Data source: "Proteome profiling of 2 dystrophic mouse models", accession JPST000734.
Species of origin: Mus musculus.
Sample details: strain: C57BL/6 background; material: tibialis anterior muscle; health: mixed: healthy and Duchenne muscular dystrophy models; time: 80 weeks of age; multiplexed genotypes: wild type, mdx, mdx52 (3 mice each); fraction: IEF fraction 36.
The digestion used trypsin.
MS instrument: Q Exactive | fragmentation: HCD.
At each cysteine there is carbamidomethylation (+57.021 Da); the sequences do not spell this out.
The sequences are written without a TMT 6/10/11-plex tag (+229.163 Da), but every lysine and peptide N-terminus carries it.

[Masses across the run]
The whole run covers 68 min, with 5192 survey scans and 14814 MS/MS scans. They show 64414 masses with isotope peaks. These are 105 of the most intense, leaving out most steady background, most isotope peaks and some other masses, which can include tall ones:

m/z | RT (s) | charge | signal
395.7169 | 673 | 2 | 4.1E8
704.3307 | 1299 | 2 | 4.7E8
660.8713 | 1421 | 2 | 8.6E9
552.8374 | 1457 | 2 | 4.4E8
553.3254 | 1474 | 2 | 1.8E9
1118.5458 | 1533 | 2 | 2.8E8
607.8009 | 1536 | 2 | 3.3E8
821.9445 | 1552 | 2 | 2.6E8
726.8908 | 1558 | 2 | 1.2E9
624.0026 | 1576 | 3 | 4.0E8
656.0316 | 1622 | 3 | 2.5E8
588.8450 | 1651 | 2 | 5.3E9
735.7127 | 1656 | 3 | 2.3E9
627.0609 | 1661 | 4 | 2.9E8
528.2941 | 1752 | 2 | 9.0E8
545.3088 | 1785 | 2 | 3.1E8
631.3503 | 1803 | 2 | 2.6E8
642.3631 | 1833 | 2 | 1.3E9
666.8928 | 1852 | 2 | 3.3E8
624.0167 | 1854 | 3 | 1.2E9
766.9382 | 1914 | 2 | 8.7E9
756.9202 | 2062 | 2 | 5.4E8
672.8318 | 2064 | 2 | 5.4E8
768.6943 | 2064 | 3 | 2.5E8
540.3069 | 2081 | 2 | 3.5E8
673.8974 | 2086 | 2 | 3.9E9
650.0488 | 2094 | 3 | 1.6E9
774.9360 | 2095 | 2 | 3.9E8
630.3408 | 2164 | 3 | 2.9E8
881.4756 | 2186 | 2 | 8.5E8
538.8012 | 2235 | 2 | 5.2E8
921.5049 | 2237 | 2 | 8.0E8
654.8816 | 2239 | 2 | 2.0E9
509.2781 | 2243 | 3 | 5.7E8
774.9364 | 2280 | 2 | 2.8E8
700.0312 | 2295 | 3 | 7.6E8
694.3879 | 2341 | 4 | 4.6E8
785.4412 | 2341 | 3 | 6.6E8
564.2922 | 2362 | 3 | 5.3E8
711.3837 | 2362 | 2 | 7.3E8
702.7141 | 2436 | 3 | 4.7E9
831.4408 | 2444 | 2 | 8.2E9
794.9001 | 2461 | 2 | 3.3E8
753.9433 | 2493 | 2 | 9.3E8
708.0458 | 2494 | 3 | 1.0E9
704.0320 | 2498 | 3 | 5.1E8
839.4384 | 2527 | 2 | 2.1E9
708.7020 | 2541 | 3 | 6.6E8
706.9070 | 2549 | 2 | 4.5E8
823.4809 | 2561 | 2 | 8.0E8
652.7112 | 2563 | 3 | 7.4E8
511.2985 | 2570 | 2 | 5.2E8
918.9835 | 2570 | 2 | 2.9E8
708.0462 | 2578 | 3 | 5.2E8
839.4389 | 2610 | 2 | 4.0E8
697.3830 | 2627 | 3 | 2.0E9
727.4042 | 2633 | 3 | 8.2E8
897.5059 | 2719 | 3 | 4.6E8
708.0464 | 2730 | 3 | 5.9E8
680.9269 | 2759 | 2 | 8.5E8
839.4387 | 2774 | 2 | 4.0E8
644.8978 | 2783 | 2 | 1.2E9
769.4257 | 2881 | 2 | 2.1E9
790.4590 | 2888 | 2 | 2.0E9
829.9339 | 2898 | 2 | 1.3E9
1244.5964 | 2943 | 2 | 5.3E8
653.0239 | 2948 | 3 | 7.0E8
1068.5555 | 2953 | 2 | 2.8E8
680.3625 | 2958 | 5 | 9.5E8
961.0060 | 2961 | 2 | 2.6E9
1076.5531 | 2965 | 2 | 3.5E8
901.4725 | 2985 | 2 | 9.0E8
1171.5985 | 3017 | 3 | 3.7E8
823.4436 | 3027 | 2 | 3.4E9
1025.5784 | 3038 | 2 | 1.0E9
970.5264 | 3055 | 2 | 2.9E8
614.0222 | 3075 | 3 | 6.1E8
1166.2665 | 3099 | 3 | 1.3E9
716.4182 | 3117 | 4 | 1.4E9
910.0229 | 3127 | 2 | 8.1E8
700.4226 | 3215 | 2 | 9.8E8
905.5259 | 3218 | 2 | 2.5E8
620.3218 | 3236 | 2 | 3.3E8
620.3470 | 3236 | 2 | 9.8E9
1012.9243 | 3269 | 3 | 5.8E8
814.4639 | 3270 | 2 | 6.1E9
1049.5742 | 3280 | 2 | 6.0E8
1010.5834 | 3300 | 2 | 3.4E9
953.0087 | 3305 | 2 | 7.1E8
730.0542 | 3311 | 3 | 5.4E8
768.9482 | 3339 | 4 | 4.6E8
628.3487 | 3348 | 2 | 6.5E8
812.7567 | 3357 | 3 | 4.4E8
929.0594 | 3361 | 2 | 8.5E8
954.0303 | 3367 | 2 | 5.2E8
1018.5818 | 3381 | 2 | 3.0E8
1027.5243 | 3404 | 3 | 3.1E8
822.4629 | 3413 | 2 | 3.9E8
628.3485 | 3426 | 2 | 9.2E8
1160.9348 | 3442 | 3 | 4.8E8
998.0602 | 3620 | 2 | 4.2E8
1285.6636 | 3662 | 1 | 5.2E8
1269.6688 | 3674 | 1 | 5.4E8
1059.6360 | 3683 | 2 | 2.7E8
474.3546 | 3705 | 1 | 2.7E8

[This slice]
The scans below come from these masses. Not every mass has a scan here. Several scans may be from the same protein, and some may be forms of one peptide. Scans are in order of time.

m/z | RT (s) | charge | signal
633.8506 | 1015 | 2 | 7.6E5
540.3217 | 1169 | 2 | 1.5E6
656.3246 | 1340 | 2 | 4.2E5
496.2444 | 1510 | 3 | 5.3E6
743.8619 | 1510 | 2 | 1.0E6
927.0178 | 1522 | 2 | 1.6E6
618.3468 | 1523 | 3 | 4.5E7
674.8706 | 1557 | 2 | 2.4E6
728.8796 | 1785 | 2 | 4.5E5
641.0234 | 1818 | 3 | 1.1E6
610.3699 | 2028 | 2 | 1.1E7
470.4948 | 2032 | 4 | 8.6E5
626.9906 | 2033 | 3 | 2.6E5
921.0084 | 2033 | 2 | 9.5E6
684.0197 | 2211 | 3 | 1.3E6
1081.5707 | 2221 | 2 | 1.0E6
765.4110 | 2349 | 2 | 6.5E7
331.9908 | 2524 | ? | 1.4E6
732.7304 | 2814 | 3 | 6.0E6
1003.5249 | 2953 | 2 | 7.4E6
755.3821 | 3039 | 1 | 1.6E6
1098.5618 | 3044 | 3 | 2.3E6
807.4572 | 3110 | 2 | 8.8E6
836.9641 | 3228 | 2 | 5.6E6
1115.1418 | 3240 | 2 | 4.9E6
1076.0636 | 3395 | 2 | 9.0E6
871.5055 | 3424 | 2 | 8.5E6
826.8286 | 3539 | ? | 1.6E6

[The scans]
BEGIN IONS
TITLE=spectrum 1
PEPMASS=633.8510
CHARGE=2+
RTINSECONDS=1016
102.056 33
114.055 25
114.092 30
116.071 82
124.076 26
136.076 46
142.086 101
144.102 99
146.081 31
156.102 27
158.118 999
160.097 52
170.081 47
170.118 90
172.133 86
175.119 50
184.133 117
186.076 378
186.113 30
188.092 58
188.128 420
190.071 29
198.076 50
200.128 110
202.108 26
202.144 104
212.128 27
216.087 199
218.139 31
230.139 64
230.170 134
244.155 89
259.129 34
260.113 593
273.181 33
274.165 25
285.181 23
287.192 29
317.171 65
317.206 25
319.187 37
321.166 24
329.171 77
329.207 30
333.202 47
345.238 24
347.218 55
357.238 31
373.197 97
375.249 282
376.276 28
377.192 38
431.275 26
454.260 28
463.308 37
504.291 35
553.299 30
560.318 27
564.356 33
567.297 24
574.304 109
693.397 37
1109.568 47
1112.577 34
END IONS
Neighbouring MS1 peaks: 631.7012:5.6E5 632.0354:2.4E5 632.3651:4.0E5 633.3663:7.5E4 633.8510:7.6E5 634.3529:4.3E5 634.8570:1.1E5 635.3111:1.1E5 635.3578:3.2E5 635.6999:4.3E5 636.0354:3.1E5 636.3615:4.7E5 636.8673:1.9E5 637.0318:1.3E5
Likeliest peptide: GTADETSK
Estimated confidence: low, 50%
Lower-ranked matches: ENTETSK, very low, 15%
Another sequence also explains some of the peaks.
Source protein: AP-2 complex subunit mu (Ap2m1, P84091), if the peptide is right
Fragment annotation, taking the likeliest candidate: immonium E 102.06 | whole tag 230.17 | b1 287.19 | y1 376.28 | y2 463.31 | y3 564.36 | b4 574.30 | y4 693.40

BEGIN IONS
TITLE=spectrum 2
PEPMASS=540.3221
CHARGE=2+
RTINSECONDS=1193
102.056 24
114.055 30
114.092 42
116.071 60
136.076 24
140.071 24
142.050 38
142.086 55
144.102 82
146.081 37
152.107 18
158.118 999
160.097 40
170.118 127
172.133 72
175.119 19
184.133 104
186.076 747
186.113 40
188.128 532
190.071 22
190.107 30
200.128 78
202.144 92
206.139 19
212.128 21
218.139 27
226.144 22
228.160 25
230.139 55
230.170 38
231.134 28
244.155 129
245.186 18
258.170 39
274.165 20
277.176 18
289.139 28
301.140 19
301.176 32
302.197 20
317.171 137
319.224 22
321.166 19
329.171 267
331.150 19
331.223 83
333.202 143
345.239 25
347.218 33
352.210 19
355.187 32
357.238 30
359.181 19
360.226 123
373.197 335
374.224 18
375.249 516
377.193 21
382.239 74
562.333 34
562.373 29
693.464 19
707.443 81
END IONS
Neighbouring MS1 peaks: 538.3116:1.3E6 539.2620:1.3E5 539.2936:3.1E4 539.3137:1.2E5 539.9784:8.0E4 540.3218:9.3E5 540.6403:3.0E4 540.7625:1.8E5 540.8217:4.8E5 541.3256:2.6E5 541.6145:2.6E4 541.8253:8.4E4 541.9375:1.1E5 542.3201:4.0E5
Likeliest peptide: unassigned

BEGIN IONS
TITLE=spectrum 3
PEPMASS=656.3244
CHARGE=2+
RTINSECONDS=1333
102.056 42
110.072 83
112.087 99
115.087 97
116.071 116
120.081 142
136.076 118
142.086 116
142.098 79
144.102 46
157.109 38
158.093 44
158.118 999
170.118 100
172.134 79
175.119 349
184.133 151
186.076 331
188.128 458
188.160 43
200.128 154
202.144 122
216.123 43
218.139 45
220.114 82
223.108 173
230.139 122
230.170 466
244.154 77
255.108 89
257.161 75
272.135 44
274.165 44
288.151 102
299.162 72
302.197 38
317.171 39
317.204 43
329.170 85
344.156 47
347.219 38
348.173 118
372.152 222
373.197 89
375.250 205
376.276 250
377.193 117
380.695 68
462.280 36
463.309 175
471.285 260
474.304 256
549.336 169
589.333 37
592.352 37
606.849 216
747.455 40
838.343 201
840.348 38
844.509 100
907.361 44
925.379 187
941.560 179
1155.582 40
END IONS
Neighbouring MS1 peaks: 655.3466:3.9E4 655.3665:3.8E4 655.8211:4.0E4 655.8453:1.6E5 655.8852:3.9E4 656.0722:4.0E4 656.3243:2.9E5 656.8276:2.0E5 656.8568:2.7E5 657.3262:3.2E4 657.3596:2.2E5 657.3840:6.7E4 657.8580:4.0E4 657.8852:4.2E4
Likeliest peptide: SNM[Dioxidation]EDSIVR
Estimated confidence: low, 40%
Source protein: Cullin-5 (Cul5, Q9D5V5), if the peptide is right
Fragment annotation: immonium E 102.06 | immonium R-NH3 112.09 | y1-H2O 157.11 | y1-NH3 158.09 | y1 175.12 | whole tag 230.17 | y2-NH3 257.16 | b1 317.20 | y4 474.30 | y5 589.33 | b5 838.34 | b6-H2O 907.36 | b6 925.38

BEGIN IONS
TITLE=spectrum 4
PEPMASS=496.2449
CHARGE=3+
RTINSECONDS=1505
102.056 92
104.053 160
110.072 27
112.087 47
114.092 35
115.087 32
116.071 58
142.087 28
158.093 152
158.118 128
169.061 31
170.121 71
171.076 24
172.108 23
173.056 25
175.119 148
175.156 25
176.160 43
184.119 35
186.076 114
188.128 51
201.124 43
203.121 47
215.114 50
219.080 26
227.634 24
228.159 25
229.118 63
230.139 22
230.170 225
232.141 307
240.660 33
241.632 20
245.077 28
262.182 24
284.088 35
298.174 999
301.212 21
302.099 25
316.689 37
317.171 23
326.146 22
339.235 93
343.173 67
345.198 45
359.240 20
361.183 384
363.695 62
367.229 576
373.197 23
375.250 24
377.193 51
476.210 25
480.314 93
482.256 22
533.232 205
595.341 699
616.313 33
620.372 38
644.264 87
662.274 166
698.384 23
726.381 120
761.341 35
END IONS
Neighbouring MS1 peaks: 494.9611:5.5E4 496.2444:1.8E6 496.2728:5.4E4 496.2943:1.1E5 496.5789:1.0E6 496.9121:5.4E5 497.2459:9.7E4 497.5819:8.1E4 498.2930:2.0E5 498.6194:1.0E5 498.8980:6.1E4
Likeliest peptide: HIDMVEGDEGR
Estimated confidence: high, 99%
Source protein: Hexokinase-2 (Hk2, O08528)
Fragment annotation: immonium E 102.06 | immonium M 104.05 | immonium H 110.07 | immonium R-NH3 112.09 | y1-NH3 158.09 | int(GD) 173.06 | y1 175.12 | b1^2 184.12 | int(ID-CO) 201.12 | y2-NH3 215.11 | int(ID) 229.12 | whole tag 230.17 | y2 232.14 | b2^2 240.66 | int(DE) 245.08 | int(EGD-H2O) 284.09 | b3^2 298.17 | int(EGD) 302.10 | a1 339.24 | y3-H2O 343.17 | y3 361.18 | b4^2 363.70 | b1 367.23 | y4 476.21 | b2 480.31 | y5 533.23 | b3 595.34 | y6-H2O 644.26 | y6 662.27 | a4 698.38 | b4 726.38 | y7 761.34

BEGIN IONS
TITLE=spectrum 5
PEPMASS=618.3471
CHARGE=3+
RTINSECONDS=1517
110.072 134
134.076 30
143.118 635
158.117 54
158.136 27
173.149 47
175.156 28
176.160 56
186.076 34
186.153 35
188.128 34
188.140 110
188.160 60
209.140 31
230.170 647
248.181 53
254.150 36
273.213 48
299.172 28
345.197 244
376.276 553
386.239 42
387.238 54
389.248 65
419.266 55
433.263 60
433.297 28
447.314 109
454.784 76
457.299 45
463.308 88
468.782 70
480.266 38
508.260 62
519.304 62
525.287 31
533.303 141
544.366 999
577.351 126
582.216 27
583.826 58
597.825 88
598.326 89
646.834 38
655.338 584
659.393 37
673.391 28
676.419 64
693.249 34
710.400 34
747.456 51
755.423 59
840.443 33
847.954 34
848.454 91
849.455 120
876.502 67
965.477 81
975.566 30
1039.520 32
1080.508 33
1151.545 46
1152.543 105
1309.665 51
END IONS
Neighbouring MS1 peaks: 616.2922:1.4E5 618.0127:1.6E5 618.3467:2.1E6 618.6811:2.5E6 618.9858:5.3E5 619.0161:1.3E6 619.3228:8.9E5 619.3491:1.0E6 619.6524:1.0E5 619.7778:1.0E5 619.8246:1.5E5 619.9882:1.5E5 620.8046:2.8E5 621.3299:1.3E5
Likeliest peptide: DYKAEEDPAK
Estimated confidence: high, 99%
Source protein: Phosphatidylinositol transfer protein alpha isoform (Pitpna, P53810)
Fragment annotation: whole tag 230.17 | b1 345.20 | y1 376.28 | b3^2 433.26 | y2 447.31 | b4^2 468.78 | a2 480.27 | b2 508.26 | b5^2 533.30 | y3 544.37 | b6^2 597.83 | b6^2 iso1 598.33 | b7^2 655.34 | y4 659.39 | y8^2 673.39 | b7 1309.67

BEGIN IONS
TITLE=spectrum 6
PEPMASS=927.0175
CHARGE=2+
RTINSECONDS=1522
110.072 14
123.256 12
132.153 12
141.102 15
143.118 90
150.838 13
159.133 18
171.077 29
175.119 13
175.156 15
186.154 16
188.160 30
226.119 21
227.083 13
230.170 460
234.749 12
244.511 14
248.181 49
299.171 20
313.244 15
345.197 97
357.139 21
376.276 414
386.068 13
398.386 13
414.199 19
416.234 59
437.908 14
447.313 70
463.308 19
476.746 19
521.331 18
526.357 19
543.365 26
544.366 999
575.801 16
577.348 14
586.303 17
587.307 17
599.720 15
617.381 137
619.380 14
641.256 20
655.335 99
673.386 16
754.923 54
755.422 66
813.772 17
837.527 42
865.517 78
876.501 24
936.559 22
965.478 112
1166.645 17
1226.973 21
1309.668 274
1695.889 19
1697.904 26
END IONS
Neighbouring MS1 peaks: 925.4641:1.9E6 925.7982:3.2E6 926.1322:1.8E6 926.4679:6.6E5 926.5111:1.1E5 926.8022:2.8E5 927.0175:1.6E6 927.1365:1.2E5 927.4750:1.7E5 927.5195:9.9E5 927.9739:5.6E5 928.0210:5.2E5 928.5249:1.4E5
The same neutral mass as scan 5, at another charge and at about the same time. Recurring here: scan 5's b1, b7, b7^2, y1, y2, y3 and y8^2.
Likeliest peptide: DYKAEEDPAK
Estimated confidence: high, 99%
Source protein: Phosphatidylinositol transfer protein alpha isoform (Pitpna, P53810)
Fragment annotation: whole tag 230.17 | b1 345.20 | y1 376.28 | y2 447.31 | int(YK) 521.33 | y3-H2O 526.36 | y3 544.37 | b7^2 655.34 | y8^2 673.39 | y9^2 754.92 | y9^2 iso1 755.42 | a3 837.53 | b3 865.52 | b4 936.56 | b7 1309.67

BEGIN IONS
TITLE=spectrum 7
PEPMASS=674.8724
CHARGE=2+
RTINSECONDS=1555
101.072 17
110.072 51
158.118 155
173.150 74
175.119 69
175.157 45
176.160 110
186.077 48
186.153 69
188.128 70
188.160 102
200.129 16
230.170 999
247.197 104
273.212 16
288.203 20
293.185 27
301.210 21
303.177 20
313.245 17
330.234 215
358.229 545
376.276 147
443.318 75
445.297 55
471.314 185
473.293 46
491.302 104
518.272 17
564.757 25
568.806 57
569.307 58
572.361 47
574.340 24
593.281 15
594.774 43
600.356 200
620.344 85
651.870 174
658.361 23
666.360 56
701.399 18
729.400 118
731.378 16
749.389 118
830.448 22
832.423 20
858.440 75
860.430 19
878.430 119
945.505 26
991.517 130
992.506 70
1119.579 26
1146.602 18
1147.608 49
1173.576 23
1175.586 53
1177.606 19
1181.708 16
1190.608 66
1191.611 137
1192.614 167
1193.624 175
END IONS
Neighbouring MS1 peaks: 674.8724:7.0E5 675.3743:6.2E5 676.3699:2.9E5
Likeliest peptide: QLEEEN[Deamidated]K
Estimated confidence: high, 99%
Source protein: Myosin-3 (Myh3, P13541)
Fragment annotation: immonium Q 101.07 | whole tag 230.17 | a1 330.23 | b1 358.23 | y1 376.28 | a2 443.32 | b2 471.31 | y2-H2O 473.29 | y2 491.30 | a3 572.36 | b3 600.36 | y3 620.34 | p-NH3^2 666.36 | a4 701.40 | b4 729.40 | y4-H2O 731.38 | y4 749.39 | a5 830.45 | b5 858.44 | y5 878.43 | y6 991.52

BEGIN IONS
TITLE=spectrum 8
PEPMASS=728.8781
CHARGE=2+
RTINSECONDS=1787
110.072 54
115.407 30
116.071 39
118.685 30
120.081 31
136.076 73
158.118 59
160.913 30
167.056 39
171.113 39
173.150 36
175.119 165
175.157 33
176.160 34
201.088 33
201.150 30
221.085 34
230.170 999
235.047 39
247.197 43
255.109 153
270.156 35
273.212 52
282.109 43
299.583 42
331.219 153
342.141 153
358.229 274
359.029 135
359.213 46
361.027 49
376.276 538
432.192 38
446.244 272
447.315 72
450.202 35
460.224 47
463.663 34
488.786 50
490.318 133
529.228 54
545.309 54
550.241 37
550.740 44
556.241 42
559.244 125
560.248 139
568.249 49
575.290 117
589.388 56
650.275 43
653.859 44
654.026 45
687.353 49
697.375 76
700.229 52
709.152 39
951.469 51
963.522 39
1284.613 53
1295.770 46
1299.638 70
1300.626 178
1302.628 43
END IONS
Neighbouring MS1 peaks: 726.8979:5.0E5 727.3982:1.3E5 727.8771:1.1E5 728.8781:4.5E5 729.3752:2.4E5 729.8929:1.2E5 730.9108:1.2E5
Likeliest peptide: unassigned

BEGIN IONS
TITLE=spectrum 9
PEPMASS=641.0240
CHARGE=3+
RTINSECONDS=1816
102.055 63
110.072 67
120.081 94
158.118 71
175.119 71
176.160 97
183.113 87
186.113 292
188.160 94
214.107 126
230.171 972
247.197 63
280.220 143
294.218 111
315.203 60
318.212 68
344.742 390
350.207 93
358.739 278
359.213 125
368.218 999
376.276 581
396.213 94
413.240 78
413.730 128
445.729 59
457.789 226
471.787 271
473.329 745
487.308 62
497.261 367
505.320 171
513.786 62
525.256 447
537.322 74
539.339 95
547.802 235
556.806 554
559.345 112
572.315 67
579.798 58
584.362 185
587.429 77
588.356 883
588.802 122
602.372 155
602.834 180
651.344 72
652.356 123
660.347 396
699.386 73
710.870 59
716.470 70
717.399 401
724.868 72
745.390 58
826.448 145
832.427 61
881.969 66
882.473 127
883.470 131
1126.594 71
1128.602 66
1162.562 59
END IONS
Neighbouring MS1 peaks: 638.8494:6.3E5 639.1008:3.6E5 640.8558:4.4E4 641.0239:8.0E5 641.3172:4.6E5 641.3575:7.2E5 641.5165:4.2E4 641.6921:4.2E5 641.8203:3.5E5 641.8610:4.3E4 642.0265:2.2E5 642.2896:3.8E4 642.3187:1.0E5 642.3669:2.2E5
Likeliest peptide: KEPEFDDEPK
Estimated confidence: high, 99%
Source protein: Thyroid hormone receptor-associated protein 3 (Thrap3, Q569Z6)
Fragment annotation: immonium E 102.06 | immonium F 120.08 | whole tag 230.17 | b1^2 294.22 | b2^2 358.74 | y1 376.28 | b4^2 471.79 | y2 473.33 | y3-H2O 584.36 | b1 587.43 | y3 602.37 | b6^2 602.83 | b7-H2O^2 651.34 | b7^2 660.35 | y4-H2O 699.39 | b2 716.47 | y4 717.40 | b8^2 724.87 | y5 832.43

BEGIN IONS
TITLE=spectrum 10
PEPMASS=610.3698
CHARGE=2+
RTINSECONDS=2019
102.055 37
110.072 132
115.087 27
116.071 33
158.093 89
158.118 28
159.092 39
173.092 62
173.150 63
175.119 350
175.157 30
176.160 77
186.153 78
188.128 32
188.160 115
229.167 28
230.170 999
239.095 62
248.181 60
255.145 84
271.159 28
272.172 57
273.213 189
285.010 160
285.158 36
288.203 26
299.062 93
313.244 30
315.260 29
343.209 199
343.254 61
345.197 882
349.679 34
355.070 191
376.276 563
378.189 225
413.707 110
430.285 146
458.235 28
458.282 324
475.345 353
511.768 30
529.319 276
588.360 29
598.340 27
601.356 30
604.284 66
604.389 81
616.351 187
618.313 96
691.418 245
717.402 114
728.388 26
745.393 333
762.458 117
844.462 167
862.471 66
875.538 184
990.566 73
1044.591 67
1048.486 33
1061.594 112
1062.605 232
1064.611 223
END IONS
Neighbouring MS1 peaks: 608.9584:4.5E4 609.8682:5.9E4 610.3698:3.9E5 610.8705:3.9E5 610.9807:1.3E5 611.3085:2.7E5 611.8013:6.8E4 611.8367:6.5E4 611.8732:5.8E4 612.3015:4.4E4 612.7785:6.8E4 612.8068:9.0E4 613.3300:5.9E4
Likeliest peptide: DLASEVK
Estimated confidence: high, 99%
Source protein: Nebulin-related-anchoring protein (Nrap, Q80XB4)
Fragment annotation: immonium E 102.06 | whole tag 230.17 | b1 345.20 | y1 376.28 | a2 430.29 | b2 458.28 | y2 475.35 | b3 529.32 | a4 588.36 | b4-H2O 598.34 | y3 604.39 | b4 616.35 | y4 691.42 | a5 717.40 | b5 745.39 | y5 762.46 | b6 844.46 | y6 875.54

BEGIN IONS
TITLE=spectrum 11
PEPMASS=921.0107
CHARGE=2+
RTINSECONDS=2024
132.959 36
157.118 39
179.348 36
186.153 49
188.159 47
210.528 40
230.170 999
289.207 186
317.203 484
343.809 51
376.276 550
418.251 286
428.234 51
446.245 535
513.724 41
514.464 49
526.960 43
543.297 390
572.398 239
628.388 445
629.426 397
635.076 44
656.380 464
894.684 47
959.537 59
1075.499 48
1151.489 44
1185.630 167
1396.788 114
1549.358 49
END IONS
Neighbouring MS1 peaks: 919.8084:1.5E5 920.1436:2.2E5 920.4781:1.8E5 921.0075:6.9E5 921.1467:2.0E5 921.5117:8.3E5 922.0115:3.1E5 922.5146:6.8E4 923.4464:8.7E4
Likeliest peptide: SEPIPESNEGPVK
Estimated confidence: high, 99%
Source protein: Protein disulfide-isomerase A3 (Pdia3, P27773)
Fragment annotation: whole tag 230.17 | a1 289.21 | b1 317.20 | y1 376.28 | a2 418.25 | b2-H2O 428.23 | b2 446.25 | b3 543.30 | y3 572.40 | a4 628.39 | b4 656.38 | y7 959.54 | y9 1185.63

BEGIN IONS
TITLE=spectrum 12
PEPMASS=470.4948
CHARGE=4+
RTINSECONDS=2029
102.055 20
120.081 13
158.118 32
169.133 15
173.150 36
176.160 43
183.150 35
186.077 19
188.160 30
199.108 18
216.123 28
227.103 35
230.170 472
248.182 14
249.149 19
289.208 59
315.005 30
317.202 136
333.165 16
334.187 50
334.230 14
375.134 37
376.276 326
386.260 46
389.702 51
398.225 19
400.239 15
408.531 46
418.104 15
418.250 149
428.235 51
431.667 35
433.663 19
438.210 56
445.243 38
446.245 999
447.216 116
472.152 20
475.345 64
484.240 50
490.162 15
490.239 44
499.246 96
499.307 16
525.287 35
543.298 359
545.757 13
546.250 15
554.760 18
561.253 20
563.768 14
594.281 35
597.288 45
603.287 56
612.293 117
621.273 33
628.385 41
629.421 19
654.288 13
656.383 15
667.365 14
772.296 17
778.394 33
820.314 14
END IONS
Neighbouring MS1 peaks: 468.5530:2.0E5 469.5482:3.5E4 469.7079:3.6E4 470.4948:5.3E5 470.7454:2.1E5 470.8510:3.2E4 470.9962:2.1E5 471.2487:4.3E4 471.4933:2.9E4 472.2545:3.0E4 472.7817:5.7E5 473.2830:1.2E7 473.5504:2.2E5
Against scan 11, the neutral mass is about 37.94 Da heavier. Recurring here: that scan's b1, b2, b3, b4 and y1.
Likeliest peptide: SEPIPESNEGPVK with a calcium ion in place of two protons (+37.947 Da) (unlocalised)
Estimated confidence: fairly high, 90%
Source protein: Protein disulfide-isomerase A3 (Pdia3, P27773)
Fragment annotation: immonium E 102.06 | int(EP-CO) 199.11 | int(EP) 227.10 | whole tag 230.17 | a1 289.21 | b1 317.20 | y1 376.28 | y5-H2O^2 389.70 | a2 418.25 | b2-H2O 428.24 | b2 446.25 | y6-NH3^2 447.22 | y2 475.35 | y7-H2O^2 490.24 | y7^2 499.25 | b3-H2O 525.29 | b3 543.30 | y8-H2O^2 554.76 | y8^2 563.77 | y9-H2O^2 603.29 | y9^2 612.29 | a4 628.39 | y4 629.42 | b4 656.38 | y5-H2O 778.39

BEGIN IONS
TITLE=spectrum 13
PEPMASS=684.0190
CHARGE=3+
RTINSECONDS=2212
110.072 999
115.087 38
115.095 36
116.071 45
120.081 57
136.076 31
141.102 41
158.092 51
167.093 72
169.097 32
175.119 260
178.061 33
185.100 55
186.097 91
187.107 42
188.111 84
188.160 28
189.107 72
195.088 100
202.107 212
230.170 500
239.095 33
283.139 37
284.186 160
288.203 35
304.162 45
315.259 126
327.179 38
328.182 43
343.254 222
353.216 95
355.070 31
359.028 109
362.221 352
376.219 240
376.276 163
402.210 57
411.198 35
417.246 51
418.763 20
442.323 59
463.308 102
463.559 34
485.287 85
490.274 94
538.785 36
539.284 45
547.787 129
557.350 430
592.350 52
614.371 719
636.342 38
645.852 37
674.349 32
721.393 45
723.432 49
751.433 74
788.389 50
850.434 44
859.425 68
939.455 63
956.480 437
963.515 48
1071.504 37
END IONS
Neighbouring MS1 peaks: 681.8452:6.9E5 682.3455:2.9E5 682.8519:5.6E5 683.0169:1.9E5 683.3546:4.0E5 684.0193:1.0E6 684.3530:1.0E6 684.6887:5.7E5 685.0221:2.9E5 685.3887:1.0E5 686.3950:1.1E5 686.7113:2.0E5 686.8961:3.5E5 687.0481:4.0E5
Likeliest peptide: IVDGHLDDPANQEIER
Estimated confidence: medium, 75%
Fragment annotation: immonium H 110.07 | int(PA-CO) 141.10 | y1-NH3 158.09 | int(GH-CO) 167.09 | int(PA) 169.10 | y1 175.12 | int(GH) 195.09 | whole tag 230.17 | int(PAN) 283.14 | y2 304.16 | a1 315.26 | b1 343.25 | b5^2 376.22 | int(PANQ) 411.20 | y3 417.25 | b2 442.32 | b7^2 490.27 | b8-H2O^2 538.79 | b8-H2O^2 iso1 539.28 | b8^2 547.79 | b3 557.35 | b4 614.37 | y5 674.35 | a5 723.43 | b5 751.43 | y6 788.39 | y7 859.43 | y8-NH3 939.46 | y8 956.48 | y9 1071.50

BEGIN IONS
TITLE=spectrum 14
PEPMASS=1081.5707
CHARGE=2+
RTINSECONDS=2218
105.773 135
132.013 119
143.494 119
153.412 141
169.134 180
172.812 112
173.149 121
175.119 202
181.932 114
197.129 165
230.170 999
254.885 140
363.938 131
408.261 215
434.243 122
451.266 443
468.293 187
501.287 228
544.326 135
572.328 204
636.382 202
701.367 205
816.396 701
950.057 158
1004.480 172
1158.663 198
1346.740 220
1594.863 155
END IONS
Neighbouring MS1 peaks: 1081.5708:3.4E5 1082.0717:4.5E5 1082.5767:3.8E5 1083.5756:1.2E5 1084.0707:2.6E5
Likeliest peptide: PSSAEDTSPAPVSAPAPPVR
Estimated confidence: fairly high, 90%
Source protein: EH domain-binding protein 1-like protein 1 (Ehbp1l1, Q99MS7)
Fragment annotation: int(PV-CO) 169.13 | y1 175.12 | int(PV) 197.13 | whole tag 230.17 | y4-NH3 451.27 | y4 468.29 | b3 501.29 | a4 544.33 | b4 572.33 | y6 636.38 | b5 701.37 | b6 816.40 | b8 1004.48 | y12 1158.66 | y14 1346.74

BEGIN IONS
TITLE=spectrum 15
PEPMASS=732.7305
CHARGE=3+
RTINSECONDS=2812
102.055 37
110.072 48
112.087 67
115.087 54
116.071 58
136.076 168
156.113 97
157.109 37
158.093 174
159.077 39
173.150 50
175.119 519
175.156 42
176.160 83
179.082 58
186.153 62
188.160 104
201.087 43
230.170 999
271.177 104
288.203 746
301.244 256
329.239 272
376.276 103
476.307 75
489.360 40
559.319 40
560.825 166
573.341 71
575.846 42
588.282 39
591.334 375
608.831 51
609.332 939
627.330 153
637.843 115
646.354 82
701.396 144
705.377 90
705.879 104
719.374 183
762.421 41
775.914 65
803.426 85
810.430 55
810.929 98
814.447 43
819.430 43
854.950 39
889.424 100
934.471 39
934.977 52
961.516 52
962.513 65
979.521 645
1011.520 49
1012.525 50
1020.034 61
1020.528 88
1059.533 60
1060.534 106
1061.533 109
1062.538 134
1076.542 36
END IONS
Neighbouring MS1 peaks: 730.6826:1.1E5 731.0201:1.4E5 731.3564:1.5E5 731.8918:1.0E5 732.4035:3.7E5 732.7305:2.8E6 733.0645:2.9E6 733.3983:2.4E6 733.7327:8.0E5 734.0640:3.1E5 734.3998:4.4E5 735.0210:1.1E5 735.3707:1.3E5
Likeliest peptide: VFDKDGN[Ammonia-loss]GYISAAELR
Estimated confidence: fairly high, 90%
Source protein: Calmodulin-1 (Calm1, P0DP26)
Fragment annotation: immonium E 102.06 | immonium R-NH3 112.09 | immonium Y 136.08 | y1-H2O 157.11 | y1-NH3 158.09 | int(SA) 159.08 | y1 175.12 | int(AE) 201.09 | whole tag 230.17 | y2-NH3 271.18 | y2 288.20 | a1 301.24 | b1 329.24 | b2 476.31 | y5 559.32 | b6^2 560.83 | b3 591.33 | b7^2 609.33 | int(KDGN[Ammonia-loss]) 627.33 | b8^2 637.84 | y6 646.35 | b9^2 719.37 | b10^2 775.91 | y13^2 803.43 | b11-H2O^2 810.43 | b11-H2O^2 iso1 810.93 | b11^2 819.43 | b12^2 854.95 | y15^2 934.47 | y15^2 iso1 934.98 | y9-H2O 961.52 | y9 979.52 | y10 1076.54

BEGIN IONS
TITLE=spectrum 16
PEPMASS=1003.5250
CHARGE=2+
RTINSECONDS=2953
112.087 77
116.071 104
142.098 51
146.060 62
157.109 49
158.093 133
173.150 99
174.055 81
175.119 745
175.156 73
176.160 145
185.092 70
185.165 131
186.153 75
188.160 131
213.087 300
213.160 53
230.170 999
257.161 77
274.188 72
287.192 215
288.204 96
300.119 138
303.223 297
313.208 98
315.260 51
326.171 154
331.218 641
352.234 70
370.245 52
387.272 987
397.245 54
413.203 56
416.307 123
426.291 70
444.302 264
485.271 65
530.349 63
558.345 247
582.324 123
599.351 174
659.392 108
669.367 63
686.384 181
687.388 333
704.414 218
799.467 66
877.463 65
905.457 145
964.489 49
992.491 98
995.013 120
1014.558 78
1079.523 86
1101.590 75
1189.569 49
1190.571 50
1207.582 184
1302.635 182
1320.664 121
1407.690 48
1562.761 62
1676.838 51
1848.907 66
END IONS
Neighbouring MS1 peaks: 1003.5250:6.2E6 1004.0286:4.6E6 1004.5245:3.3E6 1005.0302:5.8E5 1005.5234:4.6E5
Likeliest peptide: TLNEW[Dioxidation]SSQISPDLVR
Estimated confidence: fairly high, 90%
Source protein: Glutamate--cysteine ligase regulatory subunit (Gclm, O09172)
Fragment annotation: immonium R-NH3 112.09 | y1-H2O 157.11 | y1-NH3 158.09 | y1 175.12 | int(SP) 185.09 | int(LV-CO) 185.17 | int(PD) 213.09 | int(LV) 213.16 | whole tag 230.17 | y2-NH3 257.16 | y2 274.19 | int(SPD) 300.12 | a1 303.22 | int(PDL) 326.17 | b1 331.22 | y3-NH3 370.25 | y3 387.27 | int(ISPD) 413.20 | a2 416.31 | b2-H2O 426.29 | b2 444.30 | y4-NH3 485.27 | a3 530.35 | b3 558.35 | y5-NH3 582.32 | y5 599.35 | a4 659.39 | y6 686.38 | b4 687.39 | y7 799.47 | a5 877.46 | b5 905.46 | a6 964.49 | b6 992.49 | p-NH3^2 995.01 | y9 1014.56 | b7 1079.52 | y10 1101.59 | b8-H2O 1189.57 | b8-H2O iso1 1190.57 | b8 1207.58 | b9 1320.66 | b10 1407.69

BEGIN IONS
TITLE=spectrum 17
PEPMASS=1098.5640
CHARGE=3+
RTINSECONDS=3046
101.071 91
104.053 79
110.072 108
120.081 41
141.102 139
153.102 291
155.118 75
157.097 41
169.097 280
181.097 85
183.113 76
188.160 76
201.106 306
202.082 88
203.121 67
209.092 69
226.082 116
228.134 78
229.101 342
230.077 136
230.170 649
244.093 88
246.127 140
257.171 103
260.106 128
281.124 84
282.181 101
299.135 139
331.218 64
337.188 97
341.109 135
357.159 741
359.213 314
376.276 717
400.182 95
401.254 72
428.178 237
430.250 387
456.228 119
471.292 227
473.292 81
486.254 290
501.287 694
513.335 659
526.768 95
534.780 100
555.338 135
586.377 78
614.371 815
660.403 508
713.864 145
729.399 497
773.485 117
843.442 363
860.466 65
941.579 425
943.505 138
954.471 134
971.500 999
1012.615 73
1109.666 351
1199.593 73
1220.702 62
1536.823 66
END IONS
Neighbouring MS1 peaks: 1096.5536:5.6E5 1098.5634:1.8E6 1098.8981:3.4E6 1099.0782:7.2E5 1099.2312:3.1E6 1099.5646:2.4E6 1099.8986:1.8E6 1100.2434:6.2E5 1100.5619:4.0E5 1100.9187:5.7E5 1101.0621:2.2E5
Likeliest peptide: EAALN[Deamidated]NQPMQVMAEPSNEPAPALFHK
Estimated confidence: high, 98%
Source protein: Histone-lysine N-methyltransferase Smyd1 (Smyd1, P97443)
Fragment annotation: immonium Q 101.07 | immonium M 104.05 | immonium H 110.07 | immonium F 120.08 | int(PA-CO) 141.10 | int(PA) 169.10 | int(PM-CO) 201.11 | int(SN) 202.08 | int(NE-H2O) 226.08 | int(QV) 228.13 | int(PM) 229.10 | int(N[Deamidated]N) 230.08 | whole tag 230.17 | int(NE) 244.09 | y2^2 257.17 | int(MQ) 260.11 | int(PSN-H2O) 281.12 | int(PAL) 282.18 | int(PSN) 299.14 | a1 331.22 | int(PAPA) 337.19 | int(QPM) 357.16 | b1 359.21 | y1 376.28 | int(EPSN) 428.18 | b2 430.25 | int(PMQV) 456.23 | y6^2 471.29 | a3 473.29 | b3 501.29 | y2 513.34 | y8^2 555.34 | a4 586.38 | b4 614.37 | y3 660.40 | b5 729.40 | y4 773.49 | b6 843.44 | y6 941.58 | a7 943.51 | b7-NH3 954.47 | b7 971.50 | y7 1012.62 | y8 1109.67 | b9 1199.59 | y9-H2O 1220.70

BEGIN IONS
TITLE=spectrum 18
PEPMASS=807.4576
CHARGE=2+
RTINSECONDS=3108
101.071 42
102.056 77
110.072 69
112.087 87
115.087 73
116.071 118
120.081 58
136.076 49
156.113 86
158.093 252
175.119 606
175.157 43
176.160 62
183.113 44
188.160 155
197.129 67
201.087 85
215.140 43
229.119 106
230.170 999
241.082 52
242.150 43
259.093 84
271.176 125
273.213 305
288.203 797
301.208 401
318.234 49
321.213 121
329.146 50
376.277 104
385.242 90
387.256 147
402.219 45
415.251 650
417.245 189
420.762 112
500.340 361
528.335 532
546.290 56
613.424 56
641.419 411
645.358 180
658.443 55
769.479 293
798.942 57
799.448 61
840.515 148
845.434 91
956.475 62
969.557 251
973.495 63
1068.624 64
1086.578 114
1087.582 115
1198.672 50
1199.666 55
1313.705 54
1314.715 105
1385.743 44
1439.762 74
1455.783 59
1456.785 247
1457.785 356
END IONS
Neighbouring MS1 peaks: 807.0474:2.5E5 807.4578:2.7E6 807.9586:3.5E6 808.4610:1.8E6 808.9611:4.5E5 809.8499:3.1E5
Likeliest peptide: ANLLQAEVEELR
Estimated confidence: high, 99%
Source protein: Myosin-3 (Myh3, P13541)
Fragment annotation: immonium Q 101.07 | immonium E 102.06 | immonium R-NH3 112.09 | y1-NH3 158.09 | y1 175.12 | int(AE) 201.09 | int(EV) 229.12 | whole tag 230.17 | int(EE-H2O) 241.08 | int(LQ) 242.15 | int(EE) 259.09 | y2-NH3 271.18 | a1 273.21 | y2 288.20 | b1 301.21 | int(QAE) 329.15 | a2 387.26 | b2 415.25 | y3 417.25 | a3 500.34 | b3 528.34 | y4 546.29 | a4 613.42 | b4 641.42 | y5 645.36 | b5 769.48 | p-NH3^2 798.94 | p-NH3^2 iso1 799.45 | b6 840.52 | y7 845.43 | y8-NH3 956.48 | b7 969.56 | y8 973.50 | b8 1068.62 | y9 1086.58 | y9 iso1 1087.58 | y10 1199.67 | y11 1313.71

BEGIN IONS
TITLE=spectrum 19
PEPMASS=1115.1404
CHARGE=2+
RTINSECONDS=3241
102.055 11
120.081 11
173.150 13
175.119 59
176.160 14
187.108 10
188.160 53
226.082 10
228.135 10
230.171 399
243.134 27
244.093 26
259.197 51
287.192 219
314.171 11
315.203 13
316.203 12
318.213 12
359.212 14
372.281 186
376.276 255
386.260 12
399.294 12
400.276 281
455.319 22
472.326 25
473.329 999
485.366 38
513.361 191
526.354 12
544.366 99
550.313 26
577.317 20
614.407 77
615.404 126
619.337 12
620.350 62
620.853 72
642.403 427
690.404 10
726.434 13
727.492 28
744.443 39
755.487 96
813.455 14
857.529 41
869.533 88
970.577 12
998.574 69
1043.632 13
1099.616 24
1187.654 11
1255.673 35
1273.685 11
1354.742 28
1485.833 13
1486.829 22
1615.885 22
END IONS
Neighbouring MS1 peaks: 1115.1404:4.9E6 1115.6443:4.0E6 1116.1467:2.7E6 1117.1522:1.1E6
Likeliest peptide: GILEINETSSVLEAAPK
Estimated confidence: high, 99%
Source protein: Interferon-activable protein 211 (Ifi211, P0DOV1) (or a close relative)
Fragment annotation: immonium E 102.06 | int(SV) 187.11 | int(NE-H2O) 226.08 | int(IN) 228.14 | whole tag 230.17 | int(LE) 243.13 | int(NE) 244.09 | a1 259.20 | b1 287.19 | int(LEA) 314.17 | a2 372.28 | y1 376.28 | b2 400.28 | y2-H2O 455.32 | y2 473.33 | a3 485.37 | b3 513.36 | y3-H2O 526.35 | y3 544.37 | a4 614.41 | y4 615.40 | b4 642.40 | y5-H2O 726.43 | a5 727.49 | y5 744.44 | b5 755.49 | y6 857.53 | b6 869.53 | a7 970.58 | b7 998.57 | y8 1043.63 | b8 1099.62 | b10-H2O 1255.67 | b10 1273.69 | b11-H2O 1354.74 | b12 1485.83 | b12 iso1 1486.83

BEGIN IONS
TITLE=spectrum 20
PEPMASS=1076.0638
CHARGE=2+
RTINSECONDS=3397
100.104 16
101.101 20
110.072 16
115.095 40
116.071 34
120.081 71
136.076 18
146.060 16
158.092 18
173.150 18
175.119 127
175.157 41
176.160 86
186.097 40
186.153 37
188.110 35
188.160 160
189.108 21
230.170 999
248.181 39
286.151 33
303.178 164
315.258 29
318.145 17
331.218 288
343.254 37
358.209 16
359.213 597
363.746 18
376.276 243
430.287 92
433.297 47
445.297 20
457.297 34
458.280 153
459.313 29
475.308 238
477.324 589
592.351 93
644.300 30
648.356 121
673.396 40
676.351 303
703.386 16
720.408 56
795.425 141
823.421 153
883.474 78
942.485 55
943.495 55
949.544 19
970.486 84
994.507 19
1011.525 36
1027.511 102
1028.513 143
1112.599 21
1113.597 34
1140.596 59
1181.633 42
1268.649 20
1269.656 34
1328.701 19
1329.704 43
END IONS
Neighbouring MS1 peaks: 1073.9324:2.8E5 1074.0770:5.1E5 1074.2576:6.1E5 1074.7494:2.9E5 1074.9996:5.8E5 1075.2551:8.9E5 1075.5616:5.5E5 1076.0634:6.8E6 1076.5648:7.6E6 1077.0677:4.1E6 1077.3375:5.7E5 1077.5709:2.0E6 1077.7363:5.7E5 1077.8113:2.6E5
Likeliest peptide: EVW[Dioxidation]FFGLQYQDTK
Estimated confidence: fairly high, 90%
Source protein: Moesin (Msn, P26041)
Fragment annotation: immonium F 120.08 | immonium Y 136.08 | whole tag 230.17 | int(VW[Dioxidation]) 318.15 | a1 331.22 | b1 359.21 | y1 376.28 | a2 430.29 | b2 458.28 | y2-H2O 459.31 | y2 477.32 | y3 592.35 | a3 648.36 | b3 676.35 | y4-NH3 703.39 | y4 720.41 | a4 795.43 | b4 823.42 | y5 883.47 | b5 970.49 | y6-NH3 994.51 | y6 1011.53 | b6 1027.51 | a7 1112.60 | b7 1140.60 | y8 1181.63 | b8 1268.65 | y9 1328.70

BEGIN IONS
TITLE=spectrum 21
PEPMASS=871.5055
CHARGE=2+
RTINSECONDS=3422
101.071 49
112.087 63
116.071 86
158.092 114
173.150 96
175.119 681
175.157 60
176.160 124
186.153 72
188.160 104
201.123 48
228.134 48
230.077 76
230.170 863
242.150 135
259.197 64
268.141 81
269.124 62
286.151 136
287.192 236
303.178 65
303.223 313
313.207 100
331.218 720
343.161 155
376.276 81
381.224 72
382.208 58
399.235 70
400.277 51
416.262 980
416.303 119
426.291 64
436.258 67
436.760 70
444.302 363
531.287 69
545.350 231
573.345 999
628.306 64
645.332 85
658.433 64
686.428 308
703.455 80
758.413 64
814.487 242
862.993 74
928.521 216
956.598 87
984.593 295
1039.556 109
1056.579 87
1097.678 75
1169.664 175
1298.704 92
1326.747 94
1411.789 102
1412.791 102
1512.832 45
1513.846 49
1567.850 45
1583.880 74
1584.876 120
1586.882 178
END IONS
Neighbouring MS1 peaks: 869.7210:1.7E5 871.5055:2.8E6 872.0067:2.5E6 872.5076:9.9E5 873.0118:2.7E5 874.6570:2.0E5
Likeliest peptide: TLELQGLINDLQR
Estimated confidence: high, 99%
Source protein: Desmoplakin (Dsp, E9Q557)
Fragment annotation: immonium Q 101.07 | immonium R-NH3 112.09 | y1-NH3 158.09 | y1 175.12 | int(IN) 228.13 | int(ND) 230.08 | whole tag 230.17 | int(LQ) 242.15 | y2-NH3 286.15 | y2 303.18 | a1 303.22 | b1 331.22 | int(IND) 343.16 | y3-NH3 399.24 | y3 416.26 | a2 416.30 | b2-H2O 426.29 | y7^2 436.26 | y7^2 iso1 436.76 | b2 444.30 | y4 531.29 | a3 545.35 | b3 573.35 | y5-NH3 628.31 | y5 645.33 | a4 658.43 | b4 686.43 | y6 758.41 | b5 814.49 | p-NH3^2 862.99 | y8 928.52 | a7 956.60 | b7 984.59 | y9-NH3 1039.56 | y9 1056.58 | b8 1097.68 | y10 1169.66 | y11 1298.70 | b10 1326.75 | y12 1411.79 | y12 iso1 1412.79

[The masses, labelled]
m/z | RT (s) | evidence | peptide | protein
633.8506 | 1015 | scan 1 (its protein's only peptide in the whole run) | GTADETSK (uncertain) | Ap2m1, if the peptide is right (rests on one peptide)
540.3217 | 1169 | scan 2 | unknown | -
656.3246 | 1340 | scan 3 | SNM[Dioxidation]EDSIVR (only a guess) | Cul5, if the peptide is right
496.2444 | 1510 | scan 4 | HIDMVEGDEGR | Hk2
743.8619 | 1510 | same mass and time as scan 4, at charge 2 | HIDMVEGDEGR | Hk2
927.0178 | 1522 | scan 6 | DYKAEEDPAK | Pitpna
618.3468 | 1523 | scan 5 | DYKAEEDPAK | Pitpna
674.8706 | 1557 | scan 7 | QLEEEN[Deamidated]K | Myh3
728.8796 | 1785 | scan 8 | unknown | -
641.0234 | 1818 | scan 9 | KEPEFDDEPK | Thrap3
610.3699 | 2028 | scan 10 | DLASEVK | Nrap
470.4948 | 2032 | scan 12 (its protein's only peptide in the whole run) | SEPIPESNEGPVK and a calcium ion in place of two protons (+37.947 Da), position not fixed by the fragments | Pdia3 (rests on one peptide)
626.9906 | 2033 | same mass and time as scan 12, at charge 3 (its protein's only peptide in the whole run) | SEPIPESNEGPVK and a calcium ion in place of two protons (+37.947 Da), position not fixed by the fragments | Pdia3 (rests on one peptide)
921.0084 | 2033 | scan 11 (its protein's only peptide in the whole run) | SEPIPESNEGPVK | Pdia3 (rests on one peptide)
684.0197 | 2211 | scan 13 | IVDGHLDDPANQEIER (uncertain) | -
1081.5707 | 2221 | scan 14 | PSSAEDTSPAPVSAPAPPVR | Ehbp1l1
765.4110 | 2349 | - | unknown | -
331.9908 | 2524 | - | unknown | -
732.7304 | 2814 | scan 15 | VFDKDGN[Ammonia-loss]GYISAAELR | Calm1
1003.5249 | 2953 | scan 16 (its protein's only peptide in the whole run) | TLNEW[Dioxidation]SSQISPDLVR | Gclm (rests on one peptide)
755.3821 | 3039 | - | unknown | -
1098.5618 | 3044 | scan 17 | EAALN[Deamidated]NQPMQVMAEPSNEPAPALFHK | Smyd1
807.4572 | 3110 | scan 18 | ANLLQAEVEELR | Myh3
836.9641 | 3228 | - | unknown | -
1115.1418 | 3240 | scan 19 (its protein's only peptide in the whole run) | GILEINETSSVLEAAPK | Ifi211 (or a close relative) (rests on one peptide)
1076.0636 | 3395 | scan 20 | EVW[Dioxidation]FFGLQYQDTK | Msn
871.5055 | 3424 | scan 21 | TLELQGLINDLQR | Dsp
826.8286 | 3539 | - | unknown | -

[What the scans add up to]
- Scans 7 and 18: 2 peptides of Myosin-3 (Myh3, P13541). These scans cover residues 1319-1325 and 1679-1690 of its 1940 residues.